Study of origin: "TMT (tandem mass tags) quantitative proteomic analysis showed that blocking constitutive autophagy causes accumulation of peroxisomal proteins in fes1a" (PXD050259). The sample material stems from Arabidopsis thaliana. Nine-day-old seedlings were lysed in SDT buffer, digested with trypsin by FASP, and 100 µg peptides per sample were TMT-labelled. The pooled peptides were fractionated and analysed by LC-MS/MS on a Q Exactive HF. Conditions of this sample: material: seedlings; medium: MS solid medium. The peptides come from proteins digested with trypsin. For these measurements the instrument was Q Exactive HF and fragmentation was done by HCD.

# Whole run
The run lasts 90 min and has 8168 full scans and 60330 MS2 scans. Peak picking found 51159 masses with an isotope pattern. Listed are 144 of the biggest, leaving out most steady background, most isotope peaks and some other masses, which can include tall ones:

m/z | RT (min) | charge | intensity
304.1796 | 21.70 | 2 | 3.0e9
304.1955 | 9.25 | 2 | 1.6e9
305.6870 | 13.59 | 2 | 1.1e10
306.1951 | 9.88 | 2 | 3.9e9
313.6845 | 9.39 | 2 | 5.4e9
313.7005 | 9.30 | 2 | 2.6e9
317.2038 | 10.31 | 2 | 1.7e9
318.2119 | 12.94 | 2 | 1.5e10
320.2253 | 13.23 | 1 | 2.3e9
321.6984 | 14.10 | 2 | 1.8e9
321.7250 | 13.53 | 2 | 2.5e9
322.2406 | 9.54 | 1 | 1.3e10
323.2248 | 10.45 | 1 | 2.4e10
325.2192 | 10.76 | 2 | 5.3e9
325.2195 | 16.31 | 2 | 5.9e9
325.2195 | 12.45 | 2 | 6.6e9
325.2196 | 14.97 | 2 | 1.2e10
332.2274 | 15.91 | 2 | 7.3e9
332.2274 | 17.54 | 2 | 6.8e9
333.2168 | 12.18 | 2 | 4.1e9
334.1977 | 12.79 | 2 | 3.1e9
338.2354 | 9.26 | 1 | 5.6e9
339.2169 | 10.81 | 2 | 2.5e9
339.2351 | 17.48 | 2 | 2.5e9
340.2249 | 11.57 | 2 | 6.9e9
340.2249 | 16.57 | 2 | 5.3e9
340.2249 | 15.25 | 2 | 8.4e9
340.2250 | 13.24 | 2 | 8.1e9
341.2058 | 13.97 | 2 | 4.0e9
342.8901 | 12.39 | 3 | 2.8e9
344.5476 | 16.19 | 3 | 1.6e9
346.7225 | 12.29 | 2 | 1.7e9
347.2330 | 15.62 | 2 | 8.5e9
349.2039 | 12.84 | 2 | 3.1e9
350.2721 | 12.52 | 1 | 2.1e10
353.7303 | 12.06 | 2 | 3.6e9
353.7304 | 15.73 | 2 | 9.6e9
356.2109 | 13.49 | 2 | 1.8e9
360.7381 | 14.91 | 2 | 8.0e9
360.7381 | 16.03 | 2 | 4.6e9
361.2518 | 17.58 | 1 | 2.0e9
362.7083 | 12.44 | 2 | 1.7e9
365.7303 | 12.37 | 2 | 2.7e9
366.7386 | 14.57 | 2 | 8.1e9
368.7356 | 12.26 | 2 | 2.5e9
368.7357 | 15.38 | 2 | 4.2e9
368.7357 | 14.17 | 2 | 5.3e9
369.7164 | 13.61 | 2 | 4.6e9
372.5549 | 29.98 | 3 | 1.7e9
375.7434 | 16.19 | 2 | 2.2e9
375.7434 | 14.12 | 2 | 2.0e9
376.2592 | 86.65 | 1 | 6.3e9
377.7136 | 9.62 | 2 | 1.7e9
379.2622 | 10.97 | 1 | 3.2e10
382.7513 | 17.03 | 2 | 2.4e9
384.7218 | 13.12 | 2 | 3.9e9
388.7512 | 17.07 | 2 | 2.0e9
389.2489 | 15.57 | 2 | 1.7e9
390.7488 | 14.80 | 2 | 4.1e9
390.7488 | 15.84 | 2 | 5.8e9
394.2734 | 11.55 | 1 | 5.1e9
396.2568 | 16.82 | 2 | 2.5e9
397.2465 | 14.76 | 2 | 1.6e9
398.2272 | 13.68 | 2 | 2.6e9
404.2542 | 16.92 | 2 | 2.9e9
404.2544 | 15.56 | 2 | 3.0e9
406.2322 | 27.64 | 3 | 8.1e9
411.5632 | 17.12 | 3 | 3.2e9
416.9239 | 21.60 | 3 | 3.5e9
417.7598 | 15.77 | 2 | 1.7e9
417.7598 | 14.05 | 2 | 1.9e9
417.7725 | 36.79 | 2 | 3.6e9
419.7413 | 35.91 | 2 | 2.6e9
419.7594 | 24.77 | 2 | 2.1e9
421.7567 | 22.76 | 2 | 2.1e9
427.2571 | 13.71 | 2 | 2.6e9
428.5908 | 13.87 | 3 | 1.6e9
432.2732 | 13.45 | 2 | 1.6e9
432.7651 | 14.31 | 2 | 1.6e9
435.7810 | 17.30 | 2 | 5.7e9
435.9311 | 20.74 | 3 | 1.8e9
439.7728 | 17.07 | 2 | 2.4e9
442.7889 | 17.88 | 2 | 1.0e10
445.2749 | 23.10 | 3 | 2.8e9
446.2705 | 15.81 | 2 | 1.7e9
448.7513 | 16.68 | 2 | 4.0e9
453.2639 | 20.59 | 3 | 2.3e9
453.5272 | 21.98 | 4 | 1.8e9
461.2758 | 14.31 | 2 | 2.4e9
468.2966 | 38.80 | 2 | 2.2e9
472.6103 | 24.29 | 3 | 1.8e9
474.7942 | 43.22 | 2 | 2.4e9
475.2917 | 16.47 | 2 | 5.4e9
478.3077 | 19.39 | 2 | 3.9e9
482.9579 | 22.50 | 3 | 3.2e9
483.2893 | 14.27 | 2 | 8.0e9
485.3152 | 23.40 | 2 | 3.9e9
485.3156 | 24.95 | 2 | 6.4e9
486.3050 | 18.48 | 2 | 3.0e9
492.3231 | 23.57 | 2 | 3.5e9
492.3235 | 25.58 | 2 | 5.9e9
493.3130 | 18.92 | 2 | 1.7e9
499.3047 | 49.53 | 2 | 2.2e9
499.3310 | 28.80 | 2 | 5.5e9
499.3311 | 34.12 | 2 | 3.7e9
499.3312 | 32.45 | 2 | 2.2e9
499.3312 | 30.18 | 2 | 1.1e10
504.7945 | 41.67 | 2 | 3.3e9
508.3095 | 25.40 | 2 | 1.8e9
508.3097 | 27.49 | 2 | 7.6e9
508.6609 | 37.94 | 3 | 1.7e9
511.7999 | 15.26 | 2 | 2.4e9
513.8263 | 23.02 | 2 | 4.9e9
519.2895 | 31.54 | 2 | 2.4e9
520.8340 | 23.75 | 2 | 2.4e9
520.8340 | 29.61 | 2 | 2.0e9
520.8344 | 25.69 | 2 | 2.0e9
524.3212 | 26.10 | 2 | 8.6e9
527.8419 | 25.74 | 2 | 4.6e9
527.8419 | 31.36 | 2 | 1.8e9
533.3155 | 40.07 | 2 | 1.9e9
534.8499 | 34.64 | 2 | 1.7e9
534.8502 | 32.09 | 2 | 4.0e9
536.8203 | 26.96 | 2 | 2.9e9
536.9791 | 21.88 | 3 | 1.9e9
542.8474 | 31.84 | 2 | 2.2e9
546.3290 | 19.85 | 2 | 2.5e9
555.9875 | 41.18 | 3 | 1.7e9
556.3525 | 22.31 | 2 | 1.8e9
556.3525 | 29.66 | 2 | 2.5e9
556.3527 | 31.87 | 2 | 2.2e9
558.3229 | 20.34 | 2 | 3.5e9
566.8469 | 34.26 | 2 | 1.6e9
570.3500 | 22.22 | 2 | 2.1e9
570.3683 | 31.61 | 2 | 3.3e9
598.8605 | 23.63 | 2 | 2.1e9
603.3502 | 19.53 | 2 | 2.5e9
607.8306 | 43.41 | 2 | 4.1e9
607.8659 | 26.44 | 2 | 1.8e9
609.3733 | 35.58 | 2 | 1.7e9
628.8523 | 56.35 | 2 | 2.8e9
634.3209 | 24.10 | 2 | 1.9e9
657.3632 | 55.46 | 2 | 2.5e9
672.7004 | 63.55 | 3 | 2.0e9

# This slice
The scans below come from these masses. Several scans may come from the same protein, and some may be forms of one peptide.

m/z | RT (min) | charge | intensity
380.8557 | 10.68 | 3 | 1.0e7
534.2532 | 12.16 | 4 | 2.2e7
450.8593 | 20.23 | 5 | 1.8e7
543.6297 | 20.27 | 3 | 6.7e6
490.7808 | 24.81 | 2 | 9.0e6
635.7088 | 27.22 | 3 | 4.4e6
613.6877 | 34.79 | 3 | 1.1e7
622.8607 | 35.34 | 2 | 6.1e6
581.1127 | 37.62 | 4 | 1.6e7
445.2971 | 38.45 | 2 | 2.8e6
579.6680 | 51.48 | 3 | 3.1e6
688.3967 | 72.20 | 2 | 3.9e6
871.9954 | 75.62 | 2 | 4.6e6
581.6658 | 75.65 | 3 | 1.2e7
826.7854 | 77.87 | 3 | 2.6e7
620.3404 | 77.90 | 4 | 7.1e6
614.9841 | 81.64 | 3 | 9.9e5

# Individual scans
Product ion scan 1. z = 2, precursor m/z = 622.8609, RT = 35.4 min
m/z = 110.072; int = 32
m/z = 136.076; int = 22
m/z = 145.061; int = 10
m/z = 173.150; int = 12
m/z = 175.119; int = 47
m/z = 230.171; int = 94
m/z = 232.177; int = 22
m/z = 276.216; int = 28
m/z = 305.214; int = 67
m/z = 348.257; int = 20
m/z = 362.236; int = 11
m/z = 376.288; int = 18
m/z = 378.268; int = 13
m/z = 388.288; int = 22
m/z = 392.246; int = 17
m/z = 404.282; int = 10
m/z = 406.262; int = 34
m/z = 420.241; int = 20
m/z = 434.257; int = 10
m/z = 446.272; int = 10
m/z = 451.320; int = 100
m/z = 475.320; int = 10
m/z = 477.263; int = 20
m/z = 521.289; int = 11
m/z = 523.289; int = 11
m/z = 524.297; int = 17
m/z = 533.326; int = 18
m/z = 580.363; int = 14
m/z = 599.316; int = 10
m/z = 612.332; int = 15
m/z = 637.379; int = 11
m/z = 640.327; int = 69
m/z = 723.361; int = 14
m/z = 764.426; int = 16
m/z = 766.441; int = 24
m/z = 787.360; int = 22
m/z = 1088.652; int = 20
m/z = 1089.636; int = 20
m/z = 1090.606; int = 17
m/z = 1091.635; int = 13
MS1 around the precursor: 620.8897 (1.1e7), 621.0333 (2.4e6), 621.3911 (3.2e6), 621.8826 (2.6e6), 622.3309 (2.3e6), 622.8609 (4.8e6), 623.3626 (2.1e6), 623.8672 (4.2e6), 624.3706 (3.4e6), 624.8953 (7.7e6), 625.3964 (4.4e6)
Candidate: (tmtpro)-SNSGSGK(tmtpro) 0.25; or (tmtpro)-TGEGSGK(tmtpro) selected as M+1 0.05
More than one sequence is compatible with the scan.
Marked peaks for the leading candidate: y1 451.320, b1 392.246, tag ion 305.214

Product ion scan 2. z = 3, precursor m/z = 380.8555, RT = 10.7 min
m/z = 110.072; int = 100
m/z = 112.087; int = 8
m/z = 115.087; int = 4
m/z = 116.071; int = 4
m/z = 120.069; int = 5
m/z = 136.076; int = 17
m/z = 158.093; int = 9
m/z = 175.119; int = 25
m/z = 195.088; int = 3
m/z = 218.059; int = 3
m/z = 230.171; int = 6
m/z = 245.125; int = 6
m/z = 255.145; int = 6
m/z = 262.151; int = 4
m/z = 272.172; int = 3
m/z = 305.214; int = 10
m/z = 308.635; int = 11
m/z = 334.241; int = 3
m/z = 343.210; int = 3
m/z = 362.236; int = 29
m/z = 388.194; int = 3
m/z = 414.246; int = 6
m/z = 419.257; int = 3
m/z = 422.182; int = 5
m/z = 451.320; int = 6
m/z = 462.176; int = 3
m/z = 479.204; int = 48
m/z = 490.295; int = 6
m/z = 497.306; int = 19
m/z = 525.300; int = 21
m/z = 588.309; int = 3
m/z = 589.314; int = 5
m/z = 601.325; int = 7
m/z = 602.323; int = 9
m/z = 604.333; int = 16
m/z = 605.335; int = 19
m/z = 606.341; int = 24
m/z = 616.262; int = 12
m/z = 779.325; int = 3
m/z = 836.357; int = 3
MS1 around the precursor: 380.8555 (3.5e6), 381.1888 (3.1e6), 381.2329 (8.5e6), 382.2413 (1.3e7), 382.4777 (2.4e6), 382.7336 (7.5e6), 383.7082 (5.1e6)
Candidate: (tmtpro)-GYHGC(cam)SR 0.99
Marked peaks: y1 175.119, y2 262.151, y3 422.182, y4 479.204, y5 616.262, y5++ 308.635, y6 779.325, b1 362.236, b2 525.300, y1-NH3 158.093, y2-NH3 245.125, y4-NH3 462.176, a1 334.241, a2 497.306, internal HG 195.088, internal GC(cam) 218.059, immonium H 110.072, immonium R-NH3 112.087, immonium Y 136.076, tag ion 305.214

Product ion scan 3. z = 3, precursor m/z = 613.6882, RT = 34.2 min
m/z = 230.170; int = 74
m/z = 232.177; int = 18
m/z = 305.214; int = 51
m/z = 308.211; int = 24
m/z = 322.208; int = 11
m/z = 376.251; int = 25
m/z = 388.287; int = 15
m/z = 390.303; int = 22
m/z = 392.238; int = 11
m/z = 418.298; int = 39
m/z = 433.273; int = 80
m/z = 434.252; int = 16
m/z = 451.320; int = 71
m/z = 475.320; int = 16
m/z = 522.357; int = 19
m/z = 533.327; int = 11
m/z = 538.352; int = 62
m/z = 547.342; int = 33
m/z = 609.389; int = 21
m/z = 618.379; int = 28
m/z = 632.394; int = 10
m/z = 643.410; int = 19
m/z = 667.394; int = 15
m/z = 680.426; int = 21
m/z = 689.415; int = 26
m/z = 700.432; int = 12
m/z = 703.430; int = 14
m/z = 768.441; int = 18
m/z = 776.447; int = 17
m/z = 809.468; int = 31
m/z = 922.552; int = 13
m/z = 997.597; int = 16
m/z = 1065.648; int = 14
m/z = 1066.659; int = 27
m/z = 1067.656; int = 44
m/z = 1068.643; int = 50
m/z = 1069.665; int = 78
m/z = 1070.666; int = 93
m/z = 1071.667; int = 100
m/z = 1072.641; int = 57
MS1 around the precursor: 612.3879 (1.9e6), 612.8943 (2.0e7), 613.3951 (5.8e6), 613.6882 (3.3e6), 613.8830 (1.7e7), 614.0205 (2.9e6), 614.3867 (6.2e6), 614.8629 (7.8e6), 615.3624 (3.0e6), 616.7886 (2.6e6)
Candidate: (tmtpro)-QPIGTAAQTESK(tmtpro) 0.99
Marked peaks: y1 451.320, y2 538.352, y3 667.394, y4 768.441, b1 433.273, b3 643.410, b4 700.432, tag ion 305.214

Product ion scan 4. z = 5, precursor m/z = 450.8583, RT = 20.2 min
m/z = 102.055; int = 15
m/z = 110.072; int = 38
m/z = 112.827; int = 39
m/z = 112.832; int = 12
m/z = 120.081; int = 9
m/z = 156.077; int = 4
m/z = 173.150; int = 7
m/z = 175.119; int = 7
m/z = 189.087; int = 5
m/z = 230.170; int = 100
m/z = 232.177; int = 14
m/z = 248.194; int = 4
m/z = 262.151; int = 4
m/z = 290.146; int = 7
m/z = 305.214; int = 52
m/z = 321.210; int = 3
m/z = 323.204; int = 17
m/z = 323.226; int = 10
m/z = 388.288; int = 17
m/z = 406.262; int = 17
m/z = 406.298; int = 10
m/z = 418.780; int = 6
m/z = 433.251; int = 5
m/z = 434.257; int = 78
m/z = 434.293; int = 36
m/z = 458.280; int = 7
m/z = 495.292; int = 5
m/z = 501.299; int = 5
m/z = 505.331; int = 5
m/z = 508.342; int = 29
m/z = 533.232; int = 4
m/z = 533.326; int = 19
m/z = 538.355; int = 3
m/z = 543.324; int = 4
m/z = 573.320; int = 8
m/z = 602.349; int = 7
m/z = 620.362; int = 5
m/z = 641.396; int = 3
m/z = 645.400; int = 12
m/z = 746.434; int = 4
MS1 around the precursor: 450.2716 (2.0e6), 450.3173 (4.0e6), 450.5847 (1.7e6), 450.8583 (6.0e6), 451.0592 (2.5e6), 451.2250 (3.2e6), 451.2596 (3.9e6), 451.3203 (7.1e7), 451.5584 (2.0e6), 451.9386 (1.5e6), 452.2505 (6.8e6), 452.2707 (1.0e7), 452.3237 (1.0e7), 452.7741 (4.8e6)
Candidate: (tmtpro)-EVSEEGK(tmtpro)THHGK(tmtpro) 0.99
Marked peaks: y2 508.342, y3 645.400, y3++ 323.204, y7+++ 458.280, y8+++ 501.299, y10+++ 573.320, b1 434.257, b2 533.326, b3 620.362, y1-NH3 434.293, y5-H2O++ 433.251, b3-H2O 602.349, a1 406.262, a2 505.331, immonium E 102.055, immonium H 110.072, tag ion 305.214

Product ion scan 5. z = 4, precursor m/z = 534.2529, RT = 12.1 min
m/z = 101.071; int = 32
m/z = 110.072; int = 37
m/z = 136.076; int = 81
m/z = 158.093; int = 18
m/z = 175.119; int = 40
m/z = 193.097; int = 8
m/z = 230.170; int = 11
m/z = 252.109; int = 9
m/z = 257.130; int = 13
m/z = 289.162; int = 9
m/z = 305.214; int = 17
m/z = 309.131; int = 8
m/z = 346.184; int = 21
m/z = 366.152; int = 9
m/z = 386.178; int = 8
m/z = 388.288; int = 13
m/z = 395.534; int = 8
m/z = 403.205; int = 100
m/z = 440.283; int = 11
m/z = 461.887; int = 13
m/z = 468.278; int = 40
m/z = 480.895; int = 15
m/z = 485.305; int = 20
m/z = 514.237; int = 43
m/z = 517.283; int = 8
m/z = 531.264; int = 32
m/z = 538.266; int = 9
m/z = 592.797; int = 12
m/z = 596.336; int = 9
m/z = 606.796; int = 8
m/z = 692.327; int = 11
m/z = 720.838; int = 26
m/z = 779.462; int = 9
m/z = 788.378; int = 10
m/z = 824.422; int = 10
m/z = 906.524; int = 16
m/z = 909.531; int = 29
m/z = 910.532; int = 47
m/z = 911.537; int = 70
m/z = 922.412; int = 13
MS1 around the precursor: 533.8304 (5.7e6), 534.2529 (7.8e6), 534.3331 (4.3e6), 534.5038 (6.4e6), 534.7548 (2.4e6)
Candidate: (tmtpro)-YQGGGGHGGHGGGGYQGGGGR 0.99
Marked peaks: y1 175.119, y3 289.162, y4 346.184, y5 403.205, y6 531.264, y11 922.412, b1 468.278, b2 596.336, b6 824.422, b9++ 538.266, b10++ 606.796, b13++ 692.327, b13+++ 461.887, b14++ 720.838, b14+++ 480.895, y1-NH3 158.093, y5-NH3 386.178, y6-NH3 514.237, a1 440.283, internal GGH 252.109, internal GGGH 309.131, immonium Q 101.071, immonium H 110.072, immonium Y 136.076, tag ion 305.214

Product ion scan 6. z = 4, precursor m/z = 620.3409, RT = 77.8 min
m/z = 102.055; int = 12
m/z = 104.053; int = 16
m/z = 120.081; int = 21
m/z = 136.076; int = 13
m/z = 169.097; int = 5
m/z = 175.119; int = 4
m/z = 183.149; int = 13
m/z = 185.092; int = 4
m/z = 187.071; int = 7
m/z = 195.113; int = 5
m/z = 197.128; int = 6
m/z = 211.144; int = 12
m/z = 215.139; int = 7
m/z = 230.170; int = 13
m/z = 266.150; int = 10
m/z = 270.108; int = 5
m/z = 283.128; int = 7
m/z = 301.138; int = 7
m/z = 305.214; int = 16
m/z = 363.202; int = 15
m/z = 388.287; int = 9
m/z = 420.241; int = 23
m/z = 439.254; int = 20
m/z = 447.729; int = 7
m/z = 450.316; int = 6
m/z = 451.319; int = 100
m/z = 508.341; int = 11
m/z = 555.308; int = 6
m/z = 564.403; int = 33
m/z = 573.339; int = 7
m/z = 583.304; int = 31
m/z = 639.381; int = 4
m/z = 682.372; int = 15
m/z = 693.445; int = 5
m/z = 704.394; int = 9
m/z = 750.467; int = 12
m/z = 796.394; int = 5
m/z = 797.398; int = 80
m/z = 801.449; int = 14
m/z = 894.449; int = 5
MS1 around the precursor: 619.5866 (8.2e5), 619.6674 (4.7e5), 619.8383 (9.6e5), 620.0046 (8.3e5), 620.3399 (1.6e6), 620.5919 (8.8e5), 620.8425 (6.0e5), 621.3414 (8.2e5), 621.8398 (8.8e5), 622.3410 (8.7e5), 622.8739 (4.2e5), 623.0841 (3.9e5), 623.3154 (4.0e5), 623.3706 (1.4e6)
Candidate: (tmtpro)-DYVDPPPAPLLDMGELK(tmtpro) 0.99
Marked peaks: y1 451.319, y2 564.403, y3 693.445, y4 750.467, y7++ 555.308, b1 420.241, b2 583.304, b3 682.372, b4 797.398, b5 894.449, internal PA 169.097, internal PL-CO 183.149, internal GE 187.071, internal PP 195.113, internal PL 211.144, internal PPA 266.150, internal PPPA 363.202, internal PLLD 439.254, internal PPPAPL 573.339, immonium E 102.055, immonium M 104.053, immonium Y 136.076, tag ion 305.214

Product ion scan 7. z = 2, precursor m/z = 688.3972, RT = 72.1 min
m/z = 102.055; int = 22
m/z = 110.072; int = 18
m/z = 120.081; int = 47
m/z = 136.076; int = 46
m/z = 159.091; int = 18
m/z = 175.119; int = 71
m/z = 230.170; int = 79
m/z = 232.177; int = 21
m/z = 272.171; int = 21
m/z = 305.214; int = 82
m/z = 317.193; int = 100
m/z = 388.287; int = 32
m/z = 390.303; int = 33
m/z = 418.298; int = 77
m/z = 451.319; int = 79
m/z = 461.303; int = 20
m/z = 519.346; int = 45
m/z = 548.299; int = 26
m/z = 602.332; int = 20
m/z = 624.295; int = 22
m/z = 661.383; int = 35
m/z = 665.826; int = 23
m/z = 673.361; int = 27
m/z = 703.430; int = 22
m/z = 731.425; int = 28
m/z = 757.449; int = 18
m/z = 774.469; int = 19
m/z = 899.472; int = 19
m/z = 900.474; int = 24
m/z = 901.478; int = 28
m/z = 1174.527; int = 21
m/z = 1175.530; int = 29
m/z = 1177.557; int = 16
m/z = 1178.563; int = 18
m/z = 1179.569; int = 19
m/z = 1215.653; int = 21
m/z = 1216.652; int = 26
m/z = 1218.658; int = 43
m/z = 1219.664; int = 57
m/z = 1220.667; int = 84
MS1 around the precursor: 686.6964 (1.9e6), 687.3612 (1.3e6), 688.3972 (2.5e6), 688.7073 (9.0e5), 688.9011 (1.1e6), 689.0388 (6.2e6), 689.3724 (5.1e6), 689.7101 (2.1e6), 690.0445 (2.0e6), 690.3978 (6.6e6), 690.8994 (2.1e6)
Candidate: (tmtpro)-GVLEALGDAAR 0.99
Marked peaks: y1 175.119, y3 317.193, y7 673.361, b2 461.303, b4 703.430, b5 774.469, immonium E 102.055, tag ion 305.214

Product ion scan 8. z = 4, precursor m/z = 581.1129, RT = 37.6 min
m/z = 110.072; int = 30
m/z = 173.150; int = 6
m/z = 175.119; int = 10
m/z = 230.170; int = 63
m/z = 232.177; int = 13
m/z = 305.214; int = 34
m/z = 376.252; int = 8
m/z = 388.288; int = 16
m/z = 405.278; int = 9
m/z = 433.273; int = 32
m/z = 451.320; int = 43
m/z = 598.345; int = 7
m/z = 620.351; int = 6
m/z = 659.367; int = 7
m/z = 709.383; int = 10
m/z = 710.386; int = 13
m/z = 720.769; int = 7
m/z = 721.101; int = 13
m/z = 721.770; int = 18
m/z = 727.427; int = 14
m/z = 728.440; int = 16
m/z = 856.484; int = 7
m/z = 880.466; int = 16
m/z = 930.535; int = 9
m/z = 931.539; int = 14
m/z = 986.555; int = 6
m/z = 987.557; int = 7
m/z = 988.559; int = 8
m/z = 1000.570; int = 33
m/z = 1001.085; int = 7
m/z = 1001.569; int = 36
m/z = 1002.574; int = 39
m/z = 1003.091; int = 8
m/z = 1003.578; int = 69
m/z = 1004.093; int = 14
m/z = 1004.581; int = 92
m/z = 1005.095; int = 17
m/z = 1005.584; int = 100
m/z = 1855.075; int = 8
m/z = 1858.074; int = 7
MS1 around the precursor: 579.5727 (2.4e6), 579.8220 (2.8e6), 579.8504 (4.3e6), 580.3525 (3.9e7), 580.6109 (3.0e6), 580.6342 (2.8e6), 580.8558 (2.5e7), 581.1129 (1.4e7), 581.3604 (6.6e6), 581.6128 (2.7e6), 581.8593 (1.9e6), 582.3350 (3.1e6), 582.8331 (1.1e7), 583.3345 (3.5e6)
Candidate: (tmtpro)-AK(tmtpro)EEEIEK(tmtpro)K(tmtpro) selected as M+1 0.65
Marked peaks: y1 451.320, b1 376.252, b5++ 598.345, tag ion 305.214

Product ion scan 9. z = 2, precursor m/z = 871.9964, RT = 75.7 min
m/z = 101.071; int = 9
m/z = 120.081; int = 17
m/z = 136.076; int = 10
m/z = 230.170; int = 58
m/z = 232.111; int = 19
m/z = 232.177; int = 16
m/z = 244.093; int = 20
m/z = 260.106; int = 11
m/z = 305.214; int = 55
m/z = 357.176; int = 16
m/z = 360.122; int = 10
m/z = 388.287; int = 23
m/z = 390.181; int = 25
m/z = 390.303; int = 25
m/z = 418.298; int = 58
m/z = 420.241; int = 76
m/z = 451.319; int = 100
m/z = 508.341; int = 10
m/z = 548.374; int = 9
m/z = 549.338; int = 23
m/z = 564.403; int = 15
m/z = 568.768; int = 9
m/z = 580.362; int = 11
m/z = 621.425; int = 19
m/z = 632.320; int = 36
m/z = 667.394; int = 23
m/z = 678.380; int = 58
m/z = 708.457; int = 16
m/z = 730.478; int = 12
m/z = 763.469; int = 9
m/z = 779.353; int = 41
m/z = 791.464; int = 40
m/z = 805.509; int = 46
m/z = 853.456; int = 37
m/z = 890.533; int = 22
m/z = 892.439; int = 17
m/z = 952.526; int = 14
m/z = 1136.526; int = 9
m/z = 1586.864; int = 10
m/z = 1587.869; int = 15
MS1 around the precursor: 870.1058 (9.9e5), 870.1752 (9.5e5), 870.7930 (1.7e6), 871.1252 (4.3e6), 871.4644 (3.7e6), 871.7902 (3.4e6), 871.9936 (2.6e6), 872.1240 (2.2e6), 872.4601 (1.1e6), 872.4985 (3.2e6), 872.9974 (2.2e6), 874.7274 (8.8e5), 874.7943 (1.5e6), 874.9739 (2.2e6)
Candidate: (tmtpro)-LMELVGESEK(tmtpro) 0.99
Marked peaks: y1 451.319, y2 580.362, y3 667.394, y5 853.456, y6 952.526, b1 418.298, b2 549.338, b3 678.380, b4 791.464, b5 890.533, a1 390.303, a4 763.469, tag ion 305.214

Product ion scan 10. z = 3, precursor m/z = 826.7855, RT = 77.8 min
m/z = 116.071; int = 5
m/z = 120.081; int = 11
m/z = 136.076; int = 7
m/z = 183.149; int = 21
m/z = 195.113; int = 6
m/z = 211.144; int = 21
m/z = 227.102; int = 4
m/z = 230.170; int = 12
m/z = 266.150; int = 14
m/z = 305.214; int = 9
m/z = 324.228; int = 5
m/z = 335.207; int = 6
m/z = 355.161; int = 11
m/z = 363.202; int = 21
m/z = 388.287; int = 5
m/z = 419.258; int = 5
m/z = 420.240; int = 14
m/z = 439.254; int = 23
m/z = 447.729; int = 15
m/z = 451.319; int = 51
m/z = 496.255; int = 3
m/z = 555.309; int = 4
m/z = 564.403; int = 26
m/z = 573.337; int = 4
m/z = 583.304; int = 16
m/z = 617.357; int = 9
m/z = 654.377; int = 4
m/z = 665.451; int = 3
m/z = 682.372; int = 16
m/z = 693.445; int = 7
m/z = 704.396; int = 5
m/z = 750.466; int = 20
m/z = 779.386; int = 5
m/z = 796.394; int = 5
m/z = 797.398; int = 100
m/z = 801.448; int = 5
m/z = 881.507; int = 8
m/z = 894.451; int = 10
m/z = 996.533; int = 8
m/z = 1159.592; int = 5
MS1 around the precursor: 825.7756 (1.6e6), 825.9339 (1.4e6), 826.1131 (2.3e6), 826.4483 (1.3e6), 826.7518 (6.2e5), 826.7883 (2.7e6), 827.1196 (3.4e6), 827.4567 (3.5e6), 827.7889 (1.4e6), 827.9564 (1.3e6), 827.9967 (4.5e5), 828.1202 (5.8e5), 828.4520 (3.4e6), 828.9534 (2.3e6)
Same neutral mass as scan 6, at another charge and at about the same time. The peaks in common include that scan's b3, b4, b5, y1, y2, y3, y4 and y7++.
Candidate: (tmtpro)-DYVDPPPAPLLDMGELK(tmtpro) 0.99
Marked peaks: y1 451.319, y2 564.403, y3 693.445, y4 750.466, y5 881.507, y6 996.533, y7++ 555.309, b1 420.240, b2 583.304, b3 682.372, b4 797.398, b5 894.451, b8 1159.592, b4-H2O 779.386, a3 654.377, internal PL-CO 183.149, internal PP 195.113, internal PL 211.144, internal PPA 266.150, internal PLL 324.228, internal PPPA 363.202, internal PLLD 439.254, internal PPPAPL 573.337, immonium Y 136.076, tag ion 305.214

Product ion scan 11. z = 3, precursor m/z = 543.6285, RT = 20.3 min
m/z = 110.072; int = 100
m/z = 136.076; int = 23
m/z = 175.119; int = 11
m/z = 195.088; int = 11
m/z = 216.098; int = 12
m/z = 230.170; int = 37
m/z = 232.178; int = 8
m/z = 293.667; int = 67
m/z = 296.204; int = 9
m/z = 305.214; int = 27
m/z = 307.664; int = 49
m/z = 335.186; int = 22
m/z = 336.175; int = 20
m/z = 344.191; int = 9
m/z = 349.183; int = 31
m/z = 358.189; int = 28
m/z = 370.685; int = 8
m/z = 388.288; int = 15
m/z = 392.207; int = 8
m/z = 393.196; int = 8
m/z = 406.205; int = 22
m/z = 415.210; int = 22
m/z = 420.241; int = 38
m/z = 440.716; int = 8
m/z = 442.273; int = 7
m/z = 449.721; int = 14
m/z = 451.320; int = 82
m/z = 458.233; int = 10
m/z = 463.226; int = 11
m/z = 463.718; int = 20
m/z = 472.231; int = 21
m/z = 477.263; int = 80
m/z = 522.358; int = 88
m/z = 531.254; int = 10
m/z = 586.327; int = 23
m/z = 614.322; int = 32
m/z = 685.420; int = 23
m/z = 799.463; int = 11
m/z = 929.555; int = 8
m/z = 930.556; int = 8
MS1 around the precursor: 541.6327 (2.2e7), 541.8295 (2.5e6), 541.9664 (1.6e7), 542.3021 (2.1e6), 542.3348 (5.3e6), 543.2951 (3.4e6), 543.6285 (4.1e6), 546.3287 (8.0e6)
Candidate: (tmtpro)-DGHTNNYAK(tmtpro) selected as M+1 0.99
Marked peaks: y1 451.320, y2 522.358, y3 685.420, y4 799.463, b1 420.241, b2 477.263, b3 614.322, b3++ 307.664, b4++ 358.189, b5++ 415.210, b6++ 472.231, b4-H2O++ 349.183, b5-H2O++ 406.205, b6-H2O++ 463.226, b6-NH3++ 463.718, a3 586.327, internal GH 195.088, internal TN 216.098, immonium H 110.072, immonium Y 136.076, tag ion 305.214

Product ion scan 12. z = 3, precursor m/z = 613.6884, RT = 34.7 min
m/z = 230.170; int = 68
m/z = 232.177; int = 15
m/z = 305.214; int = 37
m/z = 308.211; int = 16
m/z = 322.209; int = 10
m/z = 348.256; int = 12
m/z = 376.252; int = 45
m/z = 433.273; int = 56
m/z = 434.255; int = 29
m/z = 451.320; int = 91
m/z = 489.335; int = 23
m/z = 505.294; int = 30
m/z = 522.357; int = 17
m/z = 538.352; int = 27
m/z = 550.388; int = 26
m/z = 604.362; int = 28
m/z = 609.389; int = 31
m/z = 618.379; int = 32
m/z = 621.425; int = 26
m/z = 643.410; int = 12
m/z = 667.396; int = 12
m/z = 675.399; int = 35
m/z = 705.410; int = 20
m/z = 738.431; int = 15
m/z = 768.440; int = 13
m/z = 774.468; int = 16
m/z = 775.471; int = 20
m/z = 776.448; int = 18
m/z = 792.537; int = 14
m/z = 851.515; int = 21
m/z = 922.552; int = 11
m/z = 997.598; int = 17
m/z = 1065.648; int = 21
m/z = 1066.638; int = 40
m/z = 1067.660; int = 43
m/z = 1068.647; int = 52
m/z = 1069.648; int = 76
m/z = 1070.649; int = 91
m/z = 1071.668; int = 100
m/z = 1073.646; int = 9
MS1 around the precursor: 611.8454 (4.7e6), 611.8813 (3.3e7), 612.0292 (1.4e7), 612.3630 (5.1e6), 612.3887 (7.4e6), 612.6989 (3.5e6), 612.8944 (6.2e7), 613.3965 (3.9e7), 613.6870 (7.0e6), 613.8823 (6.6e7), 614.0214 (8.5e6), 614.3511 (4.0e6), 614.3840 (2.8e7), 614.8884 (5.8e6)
The same precursor as scan 3. The peaks in common include that scan's b1, b3, y1, y2, y3 and y4.
Candidate: (tmtpro)-QPIGTAAQTESK(tmtpro) 0.99
Marked peaks: y1 451.320, y2 538.352, y3 667.396, y4 768.440, b1 433.273, b3 643.410, tag ion 305.214

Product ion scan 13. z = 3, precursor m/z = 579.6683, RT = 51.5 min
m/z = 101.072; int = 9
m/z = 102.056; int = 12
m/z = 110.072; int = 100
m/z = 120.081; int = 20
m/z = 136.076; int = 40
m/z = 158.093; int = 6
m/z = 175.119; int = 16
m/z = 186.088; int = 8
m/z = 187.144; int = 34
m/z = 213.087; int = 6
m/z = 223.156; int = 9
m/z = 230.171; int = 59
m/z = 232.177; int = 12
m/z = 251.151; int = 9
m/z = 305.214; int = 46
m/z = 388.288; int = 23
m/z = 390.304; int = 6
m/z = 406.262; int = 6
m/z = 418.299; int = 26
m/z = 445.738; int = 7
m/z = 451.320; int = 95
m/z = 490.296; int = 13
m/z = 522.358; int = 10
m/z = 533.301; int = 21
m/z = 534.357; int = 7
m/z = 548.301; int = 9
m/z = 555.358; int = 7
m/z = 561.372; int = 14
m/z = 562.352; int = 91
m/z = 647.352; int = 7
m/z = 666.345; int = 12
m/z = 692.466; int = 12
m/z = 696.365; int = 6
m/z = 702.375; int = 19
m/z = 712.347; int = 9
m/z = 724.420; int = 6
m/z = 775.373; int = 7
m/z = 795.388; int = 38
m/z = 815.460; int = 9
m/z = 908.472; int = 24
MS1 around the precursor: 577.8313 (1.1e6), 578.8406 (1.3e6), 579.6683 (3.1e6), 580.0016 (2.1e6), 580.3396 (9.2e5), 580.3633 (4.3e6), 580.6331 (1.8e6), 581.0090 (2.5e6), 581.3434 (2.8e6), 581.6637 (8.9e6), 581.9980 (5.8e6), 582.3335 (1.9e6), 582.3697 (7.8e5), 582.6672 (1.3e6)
Candidate: (tmtpro)-TMEELHIQK(tmtpro) 0.99
Marked peaks: y1 451.320, y3 692.466, b1 406.262, b3 666.345, b4 795.388, b5 908.472, y2-H2O 561.372, y2-NH3 562.352, internal LH-CO 223.156, internal LH 251.151, immonium Q 101.072, immonium E 102.056, immonium H 110.072, tag ion 305.214

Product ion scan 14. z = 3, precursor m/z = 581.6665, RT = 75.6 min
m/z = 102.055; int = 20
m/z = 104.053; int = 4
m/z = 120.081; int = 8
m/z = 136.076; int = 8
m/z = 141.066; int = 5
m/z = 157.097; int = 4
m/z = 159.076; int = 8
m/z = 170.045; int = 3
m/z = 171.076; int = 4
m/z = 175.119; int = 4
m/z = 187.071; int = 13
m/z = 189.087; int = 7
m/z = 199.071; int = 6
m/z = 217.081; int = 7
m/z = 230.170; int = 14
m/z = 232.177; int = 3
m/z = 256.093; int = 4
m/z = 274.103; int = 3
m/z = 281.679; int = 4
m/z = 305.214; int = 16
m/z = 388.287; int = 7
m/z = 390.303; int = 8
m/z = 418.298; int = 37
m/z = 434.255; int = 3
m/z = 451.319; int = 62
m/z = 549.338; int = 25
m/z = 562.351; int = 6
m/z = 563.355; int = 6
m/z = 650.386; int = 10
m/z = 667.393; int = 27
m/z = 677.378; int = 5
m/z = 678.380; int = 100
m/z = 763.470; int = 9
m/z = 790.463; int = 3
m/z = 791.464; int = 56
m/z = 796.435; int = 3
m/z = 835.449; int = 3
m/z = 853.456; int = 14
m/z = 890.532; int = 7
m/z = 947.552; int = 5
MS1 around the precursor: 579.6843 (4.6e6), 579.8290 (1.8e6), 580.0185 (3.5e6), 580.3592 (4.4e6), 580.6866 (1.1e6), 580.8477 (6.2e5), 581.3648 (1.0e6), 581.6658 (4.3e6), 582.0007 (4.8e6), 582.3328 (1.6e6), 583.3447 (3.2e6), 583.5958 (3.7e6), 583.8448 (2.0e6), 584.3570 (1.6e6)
Same neutral mass as scan 9, in a different charge state and at about the same time. The peaks in common include that scan's b1, b2, b3, b4, b5, y1, y3 and y5.
Candidate: (tmtpro)-LMELVGESEK(tmtpro) 0.99
Marked peaks: y1 451.319, y3 667.393, y4 796.435, y5 853.456, b1 418.298, b2 549.338, b3 678.380, b4 791.464, b5 890.532, b6 947.552, y2-H2O 562.351, y2-H2O++ 281.679, y5-H2O 835.449, a1 390.303, a3 650.386, a4 763.470, internal VG 157.097, internal GE-CO 159.076, internal GE 187.071, internal ES-CO 189.087, internal ES-H2O 199.071, internal ES 217.081, internal GES-H2O 256.093, internal GES 274.103, immonium E 102.055, immonium M 104.053, tag ion 305.214

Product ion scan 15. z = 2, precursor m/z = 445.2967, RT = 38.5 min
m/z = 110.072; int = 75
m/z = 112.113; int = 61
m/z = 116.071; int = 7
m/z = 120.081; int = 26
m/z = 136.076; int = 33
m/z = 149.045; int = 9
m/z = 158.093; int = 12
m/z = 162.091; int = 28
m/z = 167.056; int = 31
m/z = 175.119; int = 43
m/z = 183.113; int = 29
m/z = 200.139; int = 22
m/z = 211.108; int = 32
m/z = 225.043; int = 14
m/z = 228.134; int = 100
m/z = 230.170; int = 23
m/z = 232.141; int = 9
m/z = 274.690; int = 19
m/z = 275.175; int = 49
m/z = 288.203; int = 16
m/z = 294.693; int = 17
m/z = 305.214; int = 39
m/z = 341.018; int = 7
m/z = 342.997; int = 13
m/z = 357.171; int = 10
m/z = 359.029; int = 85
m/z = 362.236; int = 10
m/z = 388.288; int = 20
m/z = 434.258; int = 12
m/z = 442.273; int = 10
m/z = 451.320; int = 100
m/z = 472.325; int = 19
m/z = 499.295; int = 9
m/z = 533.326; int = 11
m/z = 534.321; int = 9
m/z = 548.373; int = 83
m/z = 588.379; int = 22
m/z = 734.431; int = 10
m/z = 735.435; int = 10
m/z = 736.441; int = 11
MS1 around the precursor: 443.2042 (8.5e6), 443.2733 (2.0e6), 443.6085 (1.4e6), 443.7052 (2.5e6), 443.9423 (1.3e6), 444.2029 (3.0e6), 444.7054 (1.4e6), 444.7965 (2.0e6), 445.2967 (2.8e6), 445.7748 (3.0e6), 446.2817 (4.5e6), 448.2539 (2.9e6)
Candidate: no confident match

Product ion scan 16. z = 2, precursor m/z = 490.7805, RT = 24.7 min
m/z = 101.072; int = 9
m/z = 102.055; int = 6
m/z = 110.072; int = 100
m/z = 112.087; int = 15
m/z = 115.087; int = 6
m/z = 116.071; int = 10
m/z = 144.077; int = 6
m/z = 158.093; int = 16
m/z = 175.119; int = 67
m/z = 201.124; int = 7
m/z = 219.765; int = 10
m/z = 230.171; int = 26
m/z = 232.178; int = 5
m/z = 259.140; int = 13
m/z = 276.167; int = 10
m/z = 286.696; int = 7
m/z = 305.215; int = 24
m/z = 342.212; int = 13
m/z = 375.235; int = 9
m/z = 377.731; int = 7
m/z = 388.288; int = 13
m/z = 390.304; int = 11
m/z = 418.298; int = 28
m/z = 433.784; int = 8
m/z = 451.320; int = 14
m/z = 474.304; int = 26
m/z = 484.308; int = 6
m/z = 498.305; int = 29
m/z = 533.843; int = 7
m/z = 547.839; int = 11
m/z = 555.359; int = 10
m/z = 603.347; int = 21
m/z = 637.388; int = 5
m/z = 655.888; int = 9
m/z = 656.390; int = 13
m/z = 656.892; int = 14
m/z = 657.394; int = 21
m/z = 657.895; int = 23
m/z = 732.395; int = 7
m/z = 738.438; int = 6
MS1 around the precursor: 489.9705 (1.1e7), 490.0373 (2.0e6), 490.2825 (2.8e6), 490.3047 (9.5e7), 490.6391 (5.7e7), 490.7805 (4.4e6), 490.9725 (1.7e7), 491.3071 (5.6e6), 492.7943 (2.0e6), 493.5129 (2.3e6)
Candidate: none found

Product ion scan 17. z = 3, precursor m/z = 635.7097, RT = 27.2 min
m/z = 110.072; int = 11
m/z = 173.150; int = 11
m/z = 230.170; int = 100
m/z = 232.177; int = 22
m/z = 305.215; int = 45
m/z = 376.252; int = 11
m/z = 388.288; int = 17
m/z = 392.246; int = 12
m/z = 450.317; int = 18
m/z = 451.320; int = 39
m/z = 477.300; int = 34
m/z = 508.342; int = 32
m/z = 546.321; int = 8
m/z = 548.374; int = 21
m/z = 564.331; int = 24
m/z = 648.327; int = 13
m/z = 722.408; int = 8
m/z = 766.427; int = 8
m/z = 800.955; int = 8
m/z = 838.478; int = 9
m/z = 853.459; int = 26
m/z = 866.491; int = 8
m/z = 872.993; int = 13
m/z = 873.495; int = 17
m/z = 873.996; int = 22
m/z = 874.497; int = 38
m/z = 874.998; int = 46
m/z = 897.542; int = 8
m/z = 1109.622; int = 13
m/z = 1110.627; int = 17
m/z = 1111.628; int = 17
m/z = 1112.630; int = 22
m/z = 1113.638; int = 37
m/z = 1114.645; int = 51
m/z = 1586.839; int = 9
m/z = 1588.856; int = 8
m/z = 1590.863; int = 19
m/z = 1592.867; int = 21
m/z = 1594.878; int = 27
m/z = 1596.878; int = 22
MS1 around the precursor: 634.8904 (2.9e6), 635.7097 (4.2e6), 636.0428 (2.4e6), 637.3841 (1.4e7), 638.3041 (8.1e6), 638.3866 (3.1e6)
Candidate: (tmtpro)-SK(tmtpro)EVSEEGK(tmtpro) 0.99
Marked peaks: y1 451.320, y2 508.342, y4 766.427, y5 853.459, b1 392.246, b3++ 477.300, tag ion 305.215

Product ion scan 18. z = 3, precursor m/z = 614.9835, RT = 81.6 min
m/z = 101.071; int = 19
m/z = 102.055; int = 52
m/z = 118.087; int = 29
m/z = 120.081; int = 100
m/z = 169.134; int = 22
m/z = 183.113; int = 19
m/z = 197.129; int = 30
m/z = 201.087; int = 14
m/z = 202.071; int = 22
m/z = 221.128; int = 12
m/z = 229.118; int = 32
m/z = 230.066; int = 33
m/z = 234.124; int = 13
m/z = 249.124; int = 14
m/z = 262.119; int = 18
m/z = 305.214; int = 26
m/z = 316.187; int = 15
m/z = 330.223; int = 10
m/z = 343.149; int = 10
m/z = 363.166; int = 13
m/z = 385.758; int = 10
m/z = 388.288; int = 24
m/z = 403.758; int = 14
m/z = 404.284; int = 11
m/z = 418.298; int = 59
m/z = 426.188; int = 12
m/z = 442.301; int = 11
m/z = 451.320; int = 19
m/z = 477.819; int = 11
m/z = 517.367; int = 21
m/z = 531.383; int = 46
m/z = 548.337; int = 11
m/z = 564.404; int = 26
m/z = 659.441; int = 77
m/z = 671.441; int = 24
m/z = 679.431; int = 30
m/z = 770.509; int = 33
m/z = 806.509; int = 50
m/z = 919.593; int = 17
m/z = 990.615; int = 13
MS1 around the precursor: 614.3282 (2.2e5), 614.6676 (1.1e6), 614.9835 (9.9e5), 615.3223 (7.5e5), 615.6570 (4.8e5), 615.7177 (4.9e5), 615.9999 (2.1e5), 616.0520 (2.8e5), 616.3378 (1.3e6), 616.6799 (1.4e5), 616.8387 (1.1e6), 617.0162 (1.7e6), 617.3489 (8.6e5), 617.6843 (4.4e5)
Candidate: (tmtpro)-LIQFLETC(cam)SEAEV 0.90
Marked peaks: y1 118.087, b1 418.298, b2 531.383, b3 659.441, b4 806.509, b5 919.593, y2-H2O 229.118, internal EA 201.087, immonium Q 101.071, immonium E 102.055, immonium F 120.081, tag ion 305.214

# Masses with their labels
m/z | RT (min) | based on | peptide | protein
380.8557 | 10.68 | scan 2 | (tmtpro)-GYHGC(cam)SR | GRP3S
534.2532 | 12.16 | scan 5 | (tmtpro)-YQGGGGHGGHGGGGYQGGGGR | GRP3S
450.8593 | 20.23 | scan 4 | (tmtpro)-EVSEEGK(tmtpro)THHGK(tmtpro) | PIP2-7
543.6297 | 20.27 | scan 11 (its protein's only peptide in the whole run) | (tmtpro)-DGHTNNYAK(tmtpro) selected as M+1 | hypothetical protein (A0A7G2ETE3) (rests on one peptide)
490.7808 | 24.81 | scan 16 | unassigned | -
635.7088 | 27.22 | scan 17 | (tmtpro)-SK(tmtpro)EVSEEGK(tmtpro) | PIP2-7
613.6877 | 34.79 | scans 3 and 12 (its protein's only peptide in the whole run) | (tmtpro)-QPIGTAAQTESK(tmtpro) | PIP1-5 (rests on one peptide)
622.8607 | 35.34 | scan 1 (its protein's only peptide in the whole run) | (tmtpro)-SNSGSGK(tmtpro) (only a guess) | T18A20.5, if the peptide is right (rests on one peptide)
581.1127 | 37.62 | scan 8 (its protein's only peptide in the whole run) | (tmtpro)-AK(tmtpro)EEEIEK(tmtpro)K(tmtpro) selected as M+1 (uncertain) | 1,4-alpha-glucan branching enzyme (A0A7G2F5C1), if the peptide is right (rests on one peptide)
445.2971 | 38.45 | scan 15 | unassigned | -
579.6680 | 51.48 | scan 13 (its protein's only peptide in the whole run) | (tmtpro)-TMEELHIQK(tmtpro) | PBL11 (rests on one peptide)
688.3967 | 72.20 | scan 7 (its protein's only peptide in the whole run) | (tmtpro)-GVLEALGDAAR | EXO70F1 (rests on one peptide)
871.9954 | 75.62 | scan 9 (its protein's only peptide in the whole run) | (tmtpro)-LMELVGESEK(tmtpro) | a variant or close relative of 1,4-alpha-glucan branching enzyme (A0A7G2F5C1) (rests on one peptide)
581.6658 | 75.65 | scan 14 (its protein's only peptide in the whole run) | (tmtpro)-LMELVGESEK(tmtpro) | a variant or close relative of 1,4-alpha-glucan branching enzyme (A0A7G2F5C1) (rests on one peptide)
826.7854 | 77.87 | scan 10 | (tmtpro)-DYVDPPPAPLLDMGELK(tmtpro) | PIP2-7
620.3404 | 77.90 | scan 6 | (tmtpro)-DYVDPPPAPLLDMGELK(tmtpro) | PIP2-7
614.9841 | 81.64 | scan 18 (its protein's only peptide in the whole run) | (tmtpro)-LIQFLETC(cam)SEAEV | hypothetical protein (A0A7G2ETE3) (rests on one peptide)

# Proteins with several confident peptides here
- Scans 2 and 5: 2 peptides of Glycine-rich protein 3 short isoform (GRP3S, Q9ZSJ6). These scans cover residues 52-72 and 95-101 of its 116 residues.
- Scans 4, 6, 10 and 17: 3 peptides of Aquaporin PIP2-7 (PIP2-7, P93004). These scans cover residues 2-32 of its 280 residues.
- Scans 11 and 18: 2 peptides of hypothetical protein (AT9943_LOCUS13405, A0A7G2ETE3). These scans cover residues 721-729 and 760-772 of its 772 residues.